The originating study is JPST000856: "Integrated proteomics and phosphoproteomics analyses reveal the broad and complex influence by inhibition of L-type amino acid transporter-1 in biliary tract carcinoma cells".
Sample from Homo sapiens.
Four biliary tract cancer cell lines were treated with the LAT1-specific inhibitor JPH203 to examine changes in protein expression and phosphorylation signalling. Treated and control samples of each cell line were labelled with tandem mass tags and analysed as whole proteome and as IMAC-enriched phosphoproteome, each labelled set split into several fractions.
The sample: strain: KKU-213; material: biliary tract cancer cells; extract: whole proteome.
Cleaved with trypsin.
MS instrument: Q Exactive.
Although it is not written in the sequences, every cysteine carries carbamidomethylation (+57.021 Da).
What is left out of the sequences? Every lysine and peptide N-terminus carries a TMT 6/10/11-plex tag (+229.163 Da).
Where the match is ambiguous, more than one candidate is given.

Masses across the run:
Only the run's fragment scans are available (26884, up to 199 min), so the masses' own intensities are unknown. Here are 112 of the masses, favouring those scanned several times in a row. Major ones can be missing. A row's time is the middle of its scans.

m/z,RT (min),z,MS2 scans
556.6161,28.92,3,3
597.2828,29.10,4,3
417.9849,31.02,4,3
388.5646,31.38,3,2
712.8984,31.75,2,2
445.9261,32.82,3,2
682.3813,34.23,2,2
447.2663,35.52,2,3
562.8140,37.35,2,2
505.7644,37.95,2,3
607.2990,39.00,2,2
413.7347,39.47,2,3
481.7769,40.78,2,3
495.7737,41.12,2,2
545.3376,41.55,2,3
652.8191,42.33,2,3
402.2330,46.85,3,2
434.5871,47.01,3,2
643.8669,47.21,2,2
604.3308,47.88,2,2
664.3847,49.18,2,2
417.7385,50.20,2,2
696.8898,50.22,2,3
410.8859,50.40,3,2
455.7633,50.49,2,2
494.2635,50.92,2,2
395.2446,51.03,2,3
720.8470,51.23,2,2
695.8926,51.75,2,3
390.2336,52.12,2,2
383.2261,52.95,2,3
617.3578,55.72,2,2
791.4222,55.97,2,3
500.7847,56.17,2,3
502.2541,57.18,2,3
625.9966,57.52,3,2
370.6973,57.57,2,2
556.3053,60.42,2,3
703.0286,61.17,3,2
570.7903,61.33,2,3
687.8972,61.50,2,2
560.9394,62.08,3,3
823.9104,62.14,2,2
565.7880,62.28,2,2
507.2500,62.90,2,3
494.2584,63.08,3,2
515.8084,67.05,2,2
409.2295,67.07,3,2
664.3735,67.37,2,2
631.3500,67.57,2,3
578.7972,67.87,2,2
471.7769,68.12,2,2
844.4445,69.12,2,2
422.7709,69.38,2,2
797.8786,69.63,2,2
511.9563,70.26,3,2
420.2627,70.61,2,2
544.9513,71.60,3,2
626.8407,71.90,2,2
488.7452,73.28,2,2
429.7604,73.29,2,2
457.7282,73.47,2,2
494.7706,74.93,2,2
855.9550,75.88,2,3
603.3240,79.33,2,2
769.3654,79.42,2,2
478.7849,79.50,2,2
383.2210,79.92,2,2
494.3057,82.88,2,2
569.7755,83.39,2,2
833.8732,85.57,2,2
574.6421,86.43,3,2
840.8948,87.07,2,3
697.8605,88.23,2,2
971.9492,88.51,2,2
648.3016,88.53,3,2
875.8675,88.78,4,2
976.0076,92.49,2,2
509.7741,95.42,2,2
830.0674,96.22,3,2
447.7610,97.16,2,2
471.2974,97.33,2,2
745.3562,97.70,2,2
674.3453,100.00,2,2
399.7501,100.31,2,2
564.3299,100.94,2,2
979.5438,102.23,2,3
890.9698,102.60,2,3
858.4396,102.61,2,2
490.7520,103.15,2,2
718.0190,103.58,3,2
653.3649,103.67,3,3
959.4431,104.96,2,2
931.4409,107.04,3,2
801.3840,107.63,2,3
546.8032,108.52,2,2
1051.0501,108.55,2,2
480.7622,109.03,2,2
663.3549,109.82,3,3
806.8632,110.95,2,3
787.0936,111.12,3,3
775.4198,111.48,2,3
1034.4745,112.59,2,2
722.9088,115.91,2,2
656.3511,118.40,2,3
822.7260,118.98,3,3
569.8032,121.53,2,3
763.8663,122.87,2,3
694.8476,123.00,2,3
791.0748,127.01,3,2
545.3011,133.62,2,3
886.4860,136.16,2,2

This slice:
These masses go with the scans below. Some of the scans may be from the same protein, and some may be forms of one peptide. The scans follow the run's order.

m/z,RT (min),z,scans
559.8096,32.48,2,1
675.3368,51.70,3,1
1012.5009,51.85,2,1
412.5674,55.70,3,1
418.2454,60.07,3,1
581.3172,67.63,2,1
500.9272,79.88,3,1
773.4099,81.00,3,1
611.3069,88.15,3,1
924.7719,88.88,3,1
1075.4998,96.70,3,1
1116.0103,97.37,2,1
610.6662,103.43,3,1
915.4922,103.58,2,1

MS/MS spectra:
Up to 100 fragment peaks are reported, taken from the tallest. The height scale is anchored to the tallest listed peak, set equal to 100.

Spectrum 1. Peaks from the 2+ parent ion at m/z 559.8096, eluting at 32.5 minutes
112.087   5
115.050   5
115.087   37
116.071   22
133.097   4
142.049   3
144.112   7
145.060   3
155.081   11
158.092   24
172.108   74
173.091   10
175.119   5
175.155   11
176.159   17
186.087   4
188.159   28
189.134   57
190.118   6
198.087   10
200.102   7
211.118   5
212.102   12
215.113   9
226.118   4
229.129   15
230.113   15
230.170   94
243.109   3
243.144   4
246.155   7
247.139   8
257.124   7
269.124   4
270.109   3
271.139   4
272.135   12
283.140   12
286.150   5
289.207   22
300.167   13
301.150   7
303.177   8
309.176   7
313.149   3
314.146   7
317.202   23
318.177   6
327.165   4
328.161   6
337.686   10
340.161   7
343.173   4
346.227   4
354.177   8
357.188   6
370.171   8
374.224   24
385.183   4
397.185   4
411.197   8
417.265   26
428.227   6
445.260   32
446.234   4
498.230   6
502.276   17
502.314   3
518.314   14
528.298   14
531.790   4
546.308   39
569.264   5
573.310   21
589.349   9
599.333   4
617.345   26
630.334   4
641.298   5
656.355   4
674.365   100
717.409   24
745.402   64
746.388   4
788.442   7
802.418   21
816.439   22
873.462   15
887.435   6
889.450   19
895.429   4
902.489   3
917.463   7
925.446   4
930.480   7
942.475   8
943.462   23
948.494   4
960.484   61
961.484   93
Ion assignments: 189.134 [y1]; 246.155 [y2]; 303.177 [y3]; 502.276 [y6]; 573.310 [y7]; 802.418 [y10]; 317.202 [b1]; 374.224 [b2]; 445.260 [b3]; 546.308 [b4]; 617.345 [b5]; 674.365 [b6]; 745.402 [b7]; 816.439 [b8]; 873.462 [b9]; 930.480 [b10]; 172.108 [y1-17]; 229.129 [y2-17]; 286.150 [y3-17]; 357.188 [y4-17]; 428.227 [y5-17]; 528.298 [b4-18]; 599.333 [b5-18]; 656.355 [b6-18]; 289.207 [a1]; 346.227 [a2]; 417.265 [a3]; 518.314 [a4]; 589.349 [a5]; 717.409 [a7]; 788.442 [a8]; 902.489 [a10]; 115.050 [internal GG]; 155.081 [internal AT-18]; 173.091 [internal AT]; 186.087 [internal AGG]; 200.102 [internal AGA]; 212.102 [internal GAT-18]; 230.113 [internal GAT]; 257.124 [internal GAAG]; 271.139 [internal AGAA]; 301.150 [internal GATA]; 230.170 [whole tag]
Rank 1: SGATAGAAGGR[Methyl] (0.90)
Source protein: T-complex protein 1 subunit delta (CCT4, P50991)

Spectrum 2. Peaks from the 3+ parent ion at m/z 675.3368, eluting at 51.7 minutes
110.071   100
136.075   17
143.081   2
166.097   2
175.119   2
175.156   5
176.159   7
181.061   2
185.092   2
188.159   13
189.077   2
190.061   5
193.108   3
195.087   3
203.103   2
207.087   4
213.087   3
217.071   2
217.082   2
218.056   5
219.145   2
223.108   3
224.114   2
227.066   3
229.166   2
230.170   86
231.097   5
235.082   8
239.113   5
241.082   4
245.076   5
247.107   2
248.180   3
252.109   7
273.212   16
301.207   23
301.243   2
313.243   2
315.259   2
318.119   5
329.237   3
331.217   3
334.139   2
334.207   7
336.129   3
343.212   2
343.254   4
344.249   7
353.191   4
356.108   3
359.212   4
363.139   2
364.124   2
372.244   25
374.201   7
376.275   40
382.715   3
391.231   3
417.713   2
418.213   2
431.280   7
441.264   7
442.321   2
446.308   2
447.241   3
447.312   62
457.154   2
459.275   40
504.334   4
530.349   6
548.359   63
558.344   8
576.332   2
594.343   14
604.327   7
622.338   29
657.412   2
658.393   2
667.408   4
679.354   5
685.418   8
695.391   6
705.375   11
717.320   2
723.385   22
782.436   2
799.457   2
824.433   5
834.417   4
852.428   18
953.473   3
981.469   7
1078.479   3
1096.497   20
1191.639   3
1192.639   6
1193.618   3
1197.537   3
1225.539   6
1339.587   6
Ion assignments: 376.275 [y1]; 447.312 [y2]; 548.359 [y3]; 685.418 [y4]; 343.212 [y4(2+)]; 799.457 [y5]; 301.207 [b1]; 372.244 [b2]; 459.275 [b3]; 622.338 [b4]; 723.385 [b5]; 852.428 [b6]; 981.469 [b7]; 1096.497 [b8]; 1225.539 [b9]; 1339.587 [b10]; 530.349 [y3-18]; 667.408 [y4-18]; 334.207 [y4-18(2+)]; 782.436 [y5-17]; 391.231 [y5-18(2+)]; 441.264 [b3-18]; 604.327 [b4-18]; 705.375 [b5-18]; 834.417 [b6-18]; 1078.479 [b8-18]; 273.212 [a1]; 344.249 [a2]; 431.280 [a3]; 594.343 [a4]; 695.391 [a5]; 824.433 [a6]; 953.473 [a7]; 1197.537 [a9]; 203.103 [internal TE-28]; 213.087 [internal TE-18]; 217.082 [internal ED-28]; 224.114 [internal NH-28]; 227.066 [internal ED-18]; 231.097 [internal TE]; 239.113 [internal HT]; 245.076 [internal ED]; 252.109 [internal NH]; 110.071 [Imm-H]; 136.075 [Imm-Y]; 230.170 [whole tag]
Rank 1: AASYTEEDENHTAK (0.99)
Source protein: Desmoglein-2 (DSG2, Q14126)

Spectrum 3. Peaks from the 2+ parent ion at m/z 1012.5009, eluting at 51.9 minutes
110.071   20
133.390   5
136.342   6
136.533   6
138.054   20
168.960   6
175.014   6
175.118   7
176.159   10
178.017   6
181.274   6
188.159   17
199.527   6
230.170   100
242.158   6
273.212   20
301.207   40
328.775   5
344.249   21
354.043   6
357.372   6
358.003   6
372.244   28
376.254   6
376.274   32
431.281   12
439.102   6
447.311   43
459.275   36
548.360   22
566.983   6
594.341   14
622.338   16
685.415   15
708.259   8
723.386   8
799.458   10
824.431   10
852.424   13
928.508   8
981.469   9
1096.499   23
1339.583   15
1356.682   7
The same neutral mass as scan 2, at another charge and at about the same time. Shared peaks include scan 2's b7, b8, b10, y1, y2, y3, y4 and y5.
Ion assignments: 376.274 [y1]; 447.311 [y2]; 548.360 [y3]; 685.415 [y4]; 799.458 [y5]; 928.508 [y6]; 301.207 [b1]; 372.244 [b2]; 459.275 [b3]; 622.338 [b4]; 723.386 [b5]; 852.424 [b6]; 981.469 [b7]; 1096.499 [b8]; 1339.583 [b10]; 273.212 [a1]; 344.249 [a2]; 431.281 [a3]; 594.341 [a4]; 824.431 [a6]; 110.071 [Imm-H]; 230.170 [whole tag]
Rank 1: AASYTEEDENHTAK (0.99)
Source protein: Desmoglein-2 (DSG2, Q14126)

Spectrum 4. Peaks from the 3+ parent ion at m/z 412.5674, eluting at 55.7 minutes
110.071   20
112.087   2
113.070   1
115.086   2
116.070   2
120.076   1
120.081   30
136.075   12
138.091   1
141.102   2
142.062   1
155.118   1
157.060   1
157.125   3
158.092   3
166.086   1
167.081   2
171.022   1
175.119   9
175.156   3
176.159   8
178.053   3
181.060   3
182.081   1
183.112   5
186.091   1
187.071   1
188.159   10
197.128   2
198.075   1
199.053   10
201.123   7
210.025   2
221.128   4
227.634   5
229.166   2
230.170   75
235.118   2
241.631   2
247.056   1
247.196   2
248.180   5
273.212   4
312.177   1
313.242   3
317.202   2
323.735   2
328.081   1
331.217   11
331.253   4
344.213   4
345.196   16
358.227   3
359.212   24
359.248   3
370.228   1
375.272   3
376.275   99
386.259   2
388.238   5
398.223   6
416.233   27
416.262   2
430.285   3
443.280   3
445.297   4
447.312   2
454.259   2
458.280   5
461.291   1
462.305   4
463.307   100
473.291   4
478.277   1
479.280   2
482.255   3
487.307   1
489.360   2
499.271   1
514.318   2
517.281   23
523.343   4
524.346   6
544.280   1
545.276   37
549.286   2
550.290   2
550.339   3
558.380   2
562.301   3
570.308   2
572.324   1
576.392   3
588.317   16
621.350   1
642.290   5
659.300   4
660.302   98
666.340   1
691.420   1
Ion assignments: 376.275 [y1]; 463.307 [y2]; 576.392 [y3]; 691.420 [y4]; 359.212 [b1]; 416.233 [b2]; 545.276 [b3]; 660.302 [b4]; 359.248 [y1-17]; 445.297 [y2-18]; 558.380 [y3-18]; 398.223 [b2-18]; 642.290 [b4-18]; 331.217 [a1]; 388.238 [a2]; 517.281 [a3]; 183.112 [internal LS-18]; 187.071 [internal GE]; 201.123 [internal LS]; 230.170 [whole tag]
Rank 1: EGEDLSK (0.99)
Source protein: Desmoglein-2 (DSG2, Q14126) (or a close relative)

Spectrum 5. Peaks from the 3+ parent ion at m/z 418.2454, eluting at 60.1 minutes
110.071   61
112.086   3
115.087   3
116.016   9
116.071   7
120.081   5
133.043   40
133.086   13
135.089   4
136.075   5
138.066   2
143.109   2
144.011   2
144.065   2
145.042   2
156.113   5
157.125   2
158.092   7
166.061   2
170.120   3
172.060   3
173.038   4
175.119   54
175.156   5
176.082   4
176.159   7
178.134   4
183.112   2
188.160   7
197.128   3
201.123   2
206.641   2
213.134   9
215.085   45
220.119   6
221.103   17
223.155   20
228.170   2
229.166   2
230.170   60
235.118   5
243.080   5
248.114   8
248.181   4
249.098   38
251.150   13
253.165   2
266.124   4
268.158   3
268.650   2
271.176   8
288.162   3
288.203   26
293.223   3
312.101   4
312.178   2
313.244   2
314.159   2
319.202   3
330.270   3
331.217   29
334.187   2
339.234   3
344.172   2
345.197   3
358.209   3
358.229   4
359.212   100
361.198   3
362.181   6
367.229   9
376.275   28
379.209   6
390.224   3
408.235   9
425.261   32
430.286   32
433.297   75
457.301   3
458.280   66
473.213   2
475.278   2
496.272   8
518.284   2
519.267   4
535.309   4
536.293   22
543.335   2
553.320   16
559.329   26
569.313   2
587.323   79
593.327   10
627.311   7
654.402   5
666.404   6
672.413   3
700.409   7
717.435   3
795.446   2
Ion assignments: 175.119 [y1]; 288.203 [y2]; 425.261 [y3]; 213.134 [y3(2+)]; 553.320 [y4]; 666.404 [y5]; 795.446 [y6]; 359.212 [b1]; 458.280 [b2]; 587.323 [b3]; 700.409 [b4]; 158.092 [y1-17]; 271.176 [y2-17]; 408.235 [y3-17]; 535.309 [y4-18]; 536.293 [y4-17]; 268.650 [y4-17(2+)]; 569.313 [b3-18]; 331.217 [a1]; 430.286 [a2]; 559.329 [a3]; 672.413 [a4]; 223.155 [internal HI-28]; 251.150 [internal HI]; 266.124 [internal QH]; 379.209 [internal LQH]; 110.071 [Imm-H]; 112.086 [Imm-R-17]; 230.170 [whole tag]
Rank 1: EVELQHIR (0.95)
Source protein: Golgin subfamily B member 1 (GOLGB1, Q14789) (or a close relative)

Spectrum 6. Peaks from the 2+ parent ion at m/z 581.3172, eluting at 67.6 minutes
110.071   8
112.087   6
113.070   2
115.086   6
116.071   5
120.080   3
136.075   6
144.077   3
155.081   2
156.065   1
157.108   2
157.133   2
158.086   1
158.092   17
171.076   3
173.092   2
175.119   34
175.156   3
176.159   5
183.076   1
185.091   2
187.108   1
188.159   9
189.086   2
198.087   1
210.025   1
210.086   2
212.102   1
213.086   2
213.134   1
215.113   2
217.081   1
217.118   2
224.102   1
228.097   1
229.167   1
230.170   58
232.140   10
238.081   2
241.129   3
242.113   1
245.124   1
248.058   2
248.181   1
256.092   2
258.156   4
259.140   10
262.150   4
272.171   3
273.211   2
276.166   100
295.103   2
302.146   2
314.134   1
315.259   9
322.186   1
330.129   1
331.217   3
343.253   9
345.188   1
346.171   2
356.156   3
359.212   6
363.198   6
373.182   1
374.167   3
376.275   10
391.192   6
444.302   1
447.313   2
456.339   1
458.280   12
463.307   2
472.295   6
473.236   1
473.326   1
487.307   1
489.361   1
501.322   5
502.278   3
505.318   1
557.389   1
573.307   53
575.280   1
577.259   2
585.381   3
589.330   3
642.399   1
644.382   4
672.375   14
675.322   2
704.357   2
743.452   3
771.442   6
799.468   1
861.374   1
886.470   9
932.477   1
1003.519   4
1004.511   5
Ion assignments: 175.119 [y1]; 276.166 [y2]; 391.192 [y3]; 589.330 [y5]; 704.357 [y6]; 343.253 [b1]; 458.280 [b2]; 573.307 [b3]; 672.375 [b4]; 771.442 [b5]; 886.470 [b6]; 157.108 [y1-18]; 158.092 [y1-17]; 258.156 [y2-18]; 259.140 [y2-17]; 373.182 [y3-18]; 374.167 [y3-17]; 473.236 [y4-17]; 315.259 [a1]; 644.382 [a4]; 743.452 [a5]; 189.086 [internal N[Deamidated]T-28]; 217.081 [internal N[Deamidated]T]; 330.129 [internal DDV]; 112.087 [Imm-R-17]; 230.170 [whole tag]
Rank 1: IDDVVN[Deamidated]TR (0.99)
Source protein: T-complex protein 1 subunit delta (CCT4, P50991)

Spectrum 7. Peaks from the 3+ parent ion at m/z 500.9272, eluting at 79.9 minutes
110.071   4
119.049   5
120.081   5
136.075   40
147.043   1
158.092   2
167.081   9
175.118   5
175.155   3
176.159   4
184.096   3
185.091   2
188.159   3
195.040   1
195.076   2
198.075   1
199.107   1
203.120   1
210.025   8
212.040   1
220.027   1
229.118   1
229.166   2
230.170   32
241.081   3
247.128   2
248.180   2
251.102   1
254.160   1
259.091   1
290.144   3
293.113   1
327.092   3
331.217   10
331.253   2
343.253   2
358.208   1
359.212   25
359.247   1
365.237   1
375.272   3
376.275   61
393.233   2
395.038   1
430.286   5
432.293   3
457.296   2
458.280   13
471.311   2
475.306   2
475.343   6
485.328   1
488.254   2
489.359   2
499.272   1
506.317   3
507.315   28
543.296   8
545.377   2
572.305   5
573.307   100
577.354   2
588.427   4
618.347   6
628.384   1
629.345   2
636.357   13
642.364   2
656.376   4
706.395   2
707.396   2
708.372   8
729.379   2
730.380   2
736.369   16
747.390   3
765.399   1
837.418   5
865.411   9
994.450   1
Ion assignments: 376.275 [y1]; 507.315 [y2]; 254.160 [y2(2+)]; 636.357 [y3]; 765.399 [y4]; 359.212 [b1]; 458.280 [b2]; 573.307 [b3]; 736.369 [b4]; 865.411 [b5]; 994.450 [b6]; 359.247 [y1-17]; 618.347 [y3-18]; 747.390 [y4-18]; 331.217 [a1]; 430.286 [a2]; 708.372 [a4]; 837.418 [a5]; 241.081 [internal EE-18]; 259.091 [internal EE]; 293.113 [internal YE]; 136.075 [Imm-Y]; 230.170 [whole tag]
Rank 1: EVDYEEMK (0.99)
Source protein: Desmoglein-2 (DSG2, Q14126)

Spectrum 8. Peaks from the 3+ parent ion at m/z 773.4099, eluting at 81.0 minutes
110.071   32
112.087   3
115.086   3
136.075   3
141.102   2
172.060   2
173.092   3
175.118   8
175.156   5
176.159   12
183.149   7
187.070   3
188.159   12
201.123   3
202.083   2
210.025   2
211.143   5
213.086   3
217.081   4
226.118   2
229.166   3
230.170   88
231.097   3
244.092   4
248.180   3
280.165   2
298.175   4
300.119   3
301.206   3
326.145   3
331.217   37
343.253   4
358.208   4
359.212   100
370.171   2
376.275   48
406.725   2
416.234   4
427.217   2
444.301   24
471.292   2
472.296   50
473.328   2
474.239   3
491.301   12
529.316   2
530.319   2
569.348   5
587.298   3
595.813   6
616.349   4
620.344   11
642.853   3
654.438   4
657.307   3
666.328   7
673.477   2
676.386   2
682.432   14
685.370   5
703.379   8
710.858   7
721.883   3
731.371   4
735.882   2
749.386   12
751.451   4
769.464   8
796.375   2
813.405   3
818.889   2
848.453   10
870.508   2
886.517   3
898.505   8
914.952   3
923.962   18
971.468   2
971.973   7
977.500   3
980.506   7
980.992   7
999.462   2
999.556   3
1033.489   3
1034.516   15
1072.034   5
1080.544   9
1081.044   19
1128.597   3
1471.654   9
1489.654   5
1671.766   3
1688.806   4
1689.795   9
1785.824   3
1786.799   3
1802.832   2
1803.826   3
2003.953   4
Ion assignments: 376.275 [y1]; 491.301 [y2]; 620.344 [y3]; 749.386 [y4]; 848.453 [y5]; 977.500 [y6]; 1034.516 [y7]; 595.813 [y8(2+)]; 710.858 [y10(2+)]; 818.889 [y12(2+)]; 923.962 [y14(2+)]; 980.506 [y15(2+)]; 359.212 [b1]; 472.296 [b2]; 569.348 [b3]; 682.432 [b4]; 769.464 [b5]; 898.505 [b6]; 999.556 [b7]; 1128.597 [b8]; 642.853 [b9(2+)]; 735.882 [b11(2+)]; 971.973 [b15(2+)]; 731.371 [y4-18]; 587.298 [y8-17(2+)]; 914.952 [y14-18(2+)]; 751.451 [b5-18]; 331.217 [a1]; 444.301 [a2]; 654.438 [a4]; 870.508 [a6]; 183.149 [internal IP-28]; 187.070 [internal GE]; 201.123 [internal LS]; 211.143 [internal IP]; 213.086 [internal ET-18]; 217.081 [internal SE]; 231.097 [internal ET]; 280.165 [internal PLS-18]; 298.175 [internal PLS]; 427.217 [internal PLSE]; 657.307 [internal PLSETE]; 112.087 [Imm-R-17]; 230.170 [whole tag]
Rank 1: EIPLSETERGEVEEDK (0.99)
Source protein: Golgin subfamily B member 1 (GOLGB1, Q14789)

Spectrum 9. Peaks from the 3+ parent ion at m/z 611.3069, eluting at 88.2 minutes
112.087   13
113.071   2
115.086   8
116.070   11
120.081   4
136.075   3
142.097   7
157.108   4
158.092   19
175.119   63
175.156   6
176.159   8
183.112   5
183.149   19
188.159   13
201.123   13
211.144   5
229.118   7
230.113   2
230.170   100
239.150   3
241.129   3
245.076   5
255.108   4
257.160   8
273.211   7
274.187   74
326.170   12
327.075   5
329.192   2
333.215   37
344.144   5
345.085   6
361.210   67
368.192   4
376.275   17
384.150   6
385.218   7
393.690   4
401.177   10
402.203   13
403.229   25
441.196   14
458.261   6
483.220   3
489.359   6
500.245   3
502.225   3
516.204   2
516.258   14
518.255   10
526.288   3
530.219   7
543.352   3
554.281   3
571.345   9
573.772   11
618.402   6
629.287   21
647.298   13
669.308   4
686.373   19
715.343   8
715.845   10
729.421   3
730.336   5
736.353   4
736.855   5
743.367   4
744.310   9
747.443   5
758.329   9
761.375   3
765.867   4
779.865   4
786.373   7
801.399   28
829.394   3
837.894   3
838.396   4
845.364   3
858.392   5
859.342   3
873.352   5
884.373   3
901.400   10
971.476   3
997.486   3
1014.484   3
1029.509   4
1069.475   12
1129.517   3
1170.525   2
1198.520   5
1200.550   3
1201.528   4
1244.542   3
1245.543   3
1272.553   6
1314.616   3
Ion assignments: 175.119 [y1]; 274.187 [y2]; 403.229 [y3]; 518.255 [y4]; 647.298 [y5]; 402.203 [y6(2+)]; 516.258 [y8(2+)]; 573.772 [y9(2+)]; 736.353 [y12(2+)]; 361.210 [b1]; 458.261 [b2]; 571.345 [b3]; 686.373 [b4]; 801.399 [b5]; 1029.509 [b7]; 715.343 [b10(2+)]; 779.865 [b11(2+)]; 829.394 [b12(2+)]; 157.108 [y1-18]; 158.092 [y1-17]; 257.160 [y2-17]; 385.218 [y3-18]; 500.245 [y4-18]; 629.287 [y5-18]; 786.373 [y6-17]; 393.690 [y6-17(2+)]; 901.400 [y7-17]; 1014.484 [y8-17]; 1129.517 [y9-17]; 1244.542 [y10-17]; 333.215 [a1]; 543.352 [a3]; 183.149 [internal PL-28]; 201.123 [internal LD-28]; 211.144 [internal PL]; 229.118 [internal LD]; 245.076 [internal ED]; 326.170 [internal PLD]; 344.144 [internal LDD]; 401.177 [internal DRE]; 441.196 [internal PLDD]; 516.204 [internal DRED]; 530.219 [internal REDE]; 554.281 [internal PLDDL]; 669.308 [internal PLDDLD]; 112.087 [Imm-R-17]; 230.170 [whole tag]; 715.845 [b10(2+) 13C]; 736.855 [y12(2+) 13C]; 1245.543 [y10-17 13C]
Rank 1: MPLDDLDREDEVR (0.99)
Source protein: Nuclear pore complex protein Nup107 (NUP107, P57740)

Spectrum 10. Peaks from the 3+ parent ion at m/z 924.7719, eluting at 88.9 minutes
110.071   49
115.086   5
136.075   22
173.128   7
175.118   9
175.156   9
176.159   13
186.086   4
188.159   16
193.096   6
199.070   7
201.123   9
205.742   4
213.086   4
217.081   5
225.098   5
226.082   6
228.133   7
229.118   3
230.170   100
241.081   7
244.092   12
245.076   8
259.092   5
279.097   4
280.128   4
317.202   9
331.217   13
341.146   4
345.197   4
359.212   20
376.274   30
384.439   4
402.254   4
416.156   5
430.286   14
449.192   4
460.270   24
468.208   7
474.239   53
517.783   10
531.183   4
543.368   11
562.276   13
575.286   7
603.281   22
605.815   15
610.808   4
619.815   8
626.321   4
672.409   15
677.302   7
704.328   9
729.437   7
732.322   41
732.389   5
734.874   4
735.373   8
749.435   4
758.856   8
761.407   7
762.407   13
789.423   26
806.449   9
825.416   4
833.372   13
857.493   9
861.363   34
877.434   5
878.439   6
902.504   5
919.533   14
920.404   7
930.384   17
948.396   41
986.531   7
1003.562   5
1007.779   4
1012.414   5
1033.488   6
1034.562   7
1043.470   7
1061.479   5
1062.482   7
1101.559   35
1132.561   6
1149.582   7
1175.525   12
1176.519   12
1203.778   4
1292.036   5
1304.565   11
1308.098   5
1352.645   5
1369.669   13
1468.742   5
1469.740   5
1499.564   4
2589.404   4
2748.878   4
Ion assignments: 376.274 [y1]; 806.449 [y5]; 919.533 [y6]; 460.270 [y6(2+)]; 1034.562 [y7]; 517.783 [y7(2+)]; 1149.582 [y8]; 1369.669 [y10]; 1468.742 [y11]; 734.874 [y11(2+)]; 359.212 [b1]; 474.239 [b2]; 603.281 [b3]; 732.322 [b4]; 861.363 [b5]; 948.396 [b6]; 1061.479 [b7]; 1175.525 [b8]; 1304.565 [b9]; 789.423 [y5-17]; 902.504 [y6-17]; 1132.561 [y8-17]; 1352.645 [y10-17]; 930.384 [b6-18]; 1043.470 [b7-18]; 331.217 [a1]; 704.328 [a4]; 833.372 [a5]; 920.404 [a6]; 1033.488 [a7]; 173.128 [internal SL-28]; 199.070 [internal ES-18]; 201.123 [internal SL]; 217.081 [internal ES]; 226.082 [internal NE-18]; 228.133 [internal LN]; 229.118 [internal EV]; 241.081 [internal EE-18]; 244.092 [internal NE]; 245.076 [internal DE]; 259.092 [internal EE]; 279.097 [internal YD]; 136.075 [Imm-Y]; 230.170 [whole tag]; 1176.519 [b8 13C]; 1469.740 [y11 13C]
Rank 1: EDEEESLNEVGYDDIGGCRK (0.99)
Source protein: Transitional endoplasmic reticulum ATPase (VCP, P55072)

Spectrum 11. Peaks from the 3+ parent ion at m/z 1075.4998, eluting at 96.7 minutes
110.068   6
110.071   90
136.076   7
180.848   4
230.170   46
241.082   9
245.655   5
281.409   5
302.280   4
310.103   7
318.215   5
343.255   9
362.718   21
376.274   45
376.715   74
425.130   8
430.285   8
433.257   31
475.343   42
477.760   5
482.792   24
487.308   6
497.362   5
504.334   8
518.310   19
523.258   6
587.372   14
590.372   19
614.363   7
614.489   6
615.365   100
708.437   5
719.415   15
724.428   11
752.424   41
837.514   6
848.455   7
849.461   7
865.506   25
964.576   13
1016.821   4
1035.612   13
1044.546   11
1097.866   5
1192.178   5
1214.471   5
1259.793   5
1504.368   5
Ion assignments: no ion series assigned
Rank 1: no reliable match

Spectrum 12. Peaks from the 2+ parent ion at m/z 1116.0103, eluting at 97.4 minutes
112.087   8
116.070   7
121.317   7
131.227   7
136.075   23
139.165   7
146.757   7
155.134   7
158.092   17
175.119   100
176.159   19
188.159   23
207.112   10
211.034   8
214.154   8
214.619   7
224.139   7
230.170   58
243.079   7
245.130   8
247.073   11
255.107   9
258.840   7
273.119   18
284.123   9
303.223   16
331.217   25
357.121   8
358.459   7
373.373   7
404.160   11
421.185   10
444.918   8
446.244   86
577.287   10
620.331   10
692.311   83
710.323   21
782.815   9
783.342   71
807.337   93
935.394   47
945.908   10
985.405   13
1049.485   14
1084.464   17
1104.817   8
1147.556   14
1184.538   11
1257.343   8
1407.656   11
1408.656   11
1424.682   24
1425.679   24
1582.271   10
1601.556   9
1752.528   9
Ion assignments: 175.119 [y1]; 421.185 [y3]; 783.342 [y6]; 985.405 [y8]; 1084.464 [y9]; 1424.682 [y12]; 331.217 [b1]; 446.244 [b2]; 577.287 [b3]; 692.311 [b4]; 807.337 [b5]; 935.394 [b6]; 1147.556 [b8]; 158.092 [y1-17]; 273.119 [y2-17]; 404.160 [y3-17]; 1407.656 [y12-17]; 303.223 [a1]; 247.073 [internal DM]; 112.087 [Imm-R-17]; 136.075 [Imm-Y]; 230.170 [whole tag]; 1408.656 [y12-17 13C]; 1425.679 [y12 13C]
Rank 1: TDMDN[Deamidated]QIVVSDYAQMDR (0.99)
Source protein: T-complex protein 1 subunit delta (CCT4, P50991)

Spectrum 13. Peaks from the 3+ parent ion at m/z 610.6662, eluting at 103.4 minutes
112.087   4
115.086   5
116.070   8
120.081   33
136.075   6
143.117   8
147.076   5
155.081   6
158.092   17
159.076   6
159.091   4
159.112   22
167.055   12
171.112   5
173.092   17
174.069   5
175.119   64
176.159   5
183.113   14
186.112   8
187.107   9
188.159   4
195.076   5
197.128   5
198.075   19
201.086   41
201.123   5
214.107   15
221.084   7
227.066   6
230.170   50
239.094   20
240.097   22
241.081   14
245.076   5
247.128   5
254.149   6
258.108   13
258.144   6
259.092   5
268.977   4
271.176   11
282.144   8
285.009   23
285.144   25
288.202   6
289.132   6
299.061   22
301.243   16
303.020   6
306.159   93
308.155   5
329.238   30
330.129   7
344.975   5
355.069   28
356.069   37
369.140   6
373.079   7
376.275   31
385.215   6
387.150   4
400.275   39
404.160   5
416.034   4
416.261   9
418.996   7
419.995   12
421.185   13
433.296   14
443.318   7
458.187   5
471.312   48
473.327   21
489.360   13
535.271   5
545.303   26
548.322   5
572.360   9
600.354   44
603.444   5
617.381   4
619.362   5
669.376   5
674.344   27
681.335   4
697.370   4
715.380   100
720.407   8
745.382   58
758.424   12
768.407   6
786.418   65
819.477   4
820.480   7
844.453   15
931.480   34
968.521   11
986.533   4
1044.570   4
Ion assignments: 175.119 [y1]; 288.202 [y2]; 416.261 [y3]; 545.303 [y4]; 674.344 [y5]; 745.382 [y6]; 844.453 [y7]; 931.480 [y8]; 1044.570 [y9]; 329.238 [b1]; 400.275 [b2]; 471.312 [b3]; 600.354 [b4]; 715.380 [b5]; 786.418 [b6]; 986.533 [b8]; 158.092 [y1-17]; 271.176 [y2-17]; 697.370 [b5-18]; 768.407 [b6-18]; 968.521 [b8-18]; 301.243 [a1]; 443.318 [a3]; 572.360 [a4]; 758.424 [a6]; 143.117 [internal VA-28]; 159.112 [internal SV-28]; 171.112 [internal VA]; 173.092 [internal AE-28]; 183.113 [internal LS-18]; 187.107 [internal SV]; 201.086 [internal AE]; 201.123 [internal LS]; 227.066 [internal EN[Deamidated]-18]; 240.097 [internal EQ-18]; 241.081 [internal EE-18]; 245.076 [internal EN[Deamidated]]; 258.108 [internal EQ]; 258.144 [internal SVA]; 259.092 [internal EE]; 330.129 [internal AEE]; 369.140 [internal EEQ-18]; 387.150 [internal EEQ]; 458.187 [internal AEEQ]; 112.087 [Imm-R-17]; 230.170 [whole tag]
Rank 1: VAAEN[Deamidated]ALSVAEEQIR (0.99)
Source protein: Golgin subfamily B member 1 (GOLGB1, Q14789)

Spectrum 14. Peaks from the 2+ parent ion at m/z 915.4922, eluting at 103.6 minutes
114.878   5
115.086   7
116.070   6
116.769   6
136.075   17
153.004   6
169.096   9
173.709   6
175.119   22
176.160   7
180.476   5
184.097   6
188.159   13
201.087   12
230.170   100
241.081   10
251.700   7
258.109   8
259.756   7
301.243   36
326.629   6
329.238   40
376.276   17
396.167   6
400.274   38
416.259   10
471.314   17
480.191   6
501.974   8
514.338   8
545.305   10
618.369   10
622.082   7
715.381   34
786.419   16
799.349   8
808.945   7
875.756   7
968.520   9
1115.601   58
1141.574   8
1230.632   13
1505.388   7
Same neutral mass as scan 13, at another charge and at about the same time. The peaks in common include scan 13's b1, b2, b3, b5, b6, y1, y3 and y4.
Ion assignments: 175.119 [y1]; 416.259 [y3]; 545.305 [y4]; 1115.601 [y10]; 1230.632 [y11]; 329.238 [b1]; 400.274 [b2]; 471.314 [b3]; 715.381 [b5]; 786.419 [b6]; 968.520 [b8-18]; 301.243 [a1]; 201.087 [internal AE]; 258.109 [internal EQ]; 230.170 [whole tag]
Rank 1: VAAEN[Deamidated]ALSVAEEQIR (0.99)
Source protein: Golgin subfamily B member 1 (GOLGB1, Q14789)

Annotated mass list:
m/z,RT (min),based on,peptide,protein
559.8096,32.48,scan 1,SGATAGAAGGR[Methyl],CCT4
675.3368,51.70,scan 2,AASYTEEDENHTAK,DSG2
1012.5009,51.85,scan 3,AASYTEEDENHTAK,DSG2
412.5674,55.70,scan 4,EGEDLSK,DSG2 (or a close relative)
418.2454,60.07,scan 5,EVELQHIR,GOLGB1 (or a close relative)
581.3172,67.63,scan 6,IDDVVN[Deamidated]TR,CCT4
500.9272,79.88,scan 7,EVDYEEMK,DSG2
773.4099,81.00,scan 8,EIPLSETERGEVEEDK,GOLGB1
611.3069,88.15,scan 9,MPLDDLDREDEVR,NUP107
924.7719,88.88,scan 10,EDEEESLNEVGYDDIGGCRK,VCP
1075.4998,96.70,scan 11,unknown,-
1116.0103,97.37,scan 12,TDMDN[Deamidated]QIVVSDYAQMDR,CCT4
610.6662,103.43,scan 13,VAAEN[Deamidated]ALSVAEEQIR,GOLGB1
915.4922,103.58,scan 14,VAAEN[Deamidated]ALSVAEEQIR,GOLGB1

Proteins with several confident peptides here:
- Scans 1, 6 and 12: 3 peptides of T-complex protein 1 subunit delta (CCT4, P50991). These scans cover residues 9-19, 258-274 and 532-539 of its 539 residues.
- Scans 2, 3, 4 and 7: 3 peptides of Desmoglein-2 (DSG2, Q14126). These scans cover residues 60-66, 339-346 and 780-793 of its 1118 residues. 1 of the peptides could also come from a close relative.
- Scans 5, 8, 13 and 14: 3 peptides of Golgin subfamily B member 1 (GOLGB1, Q14789). These scans cover residues 1026-1041, 1070-1077 and 3165-3179 of its 3259 residues. 1 of the peptides could also come from a close relative.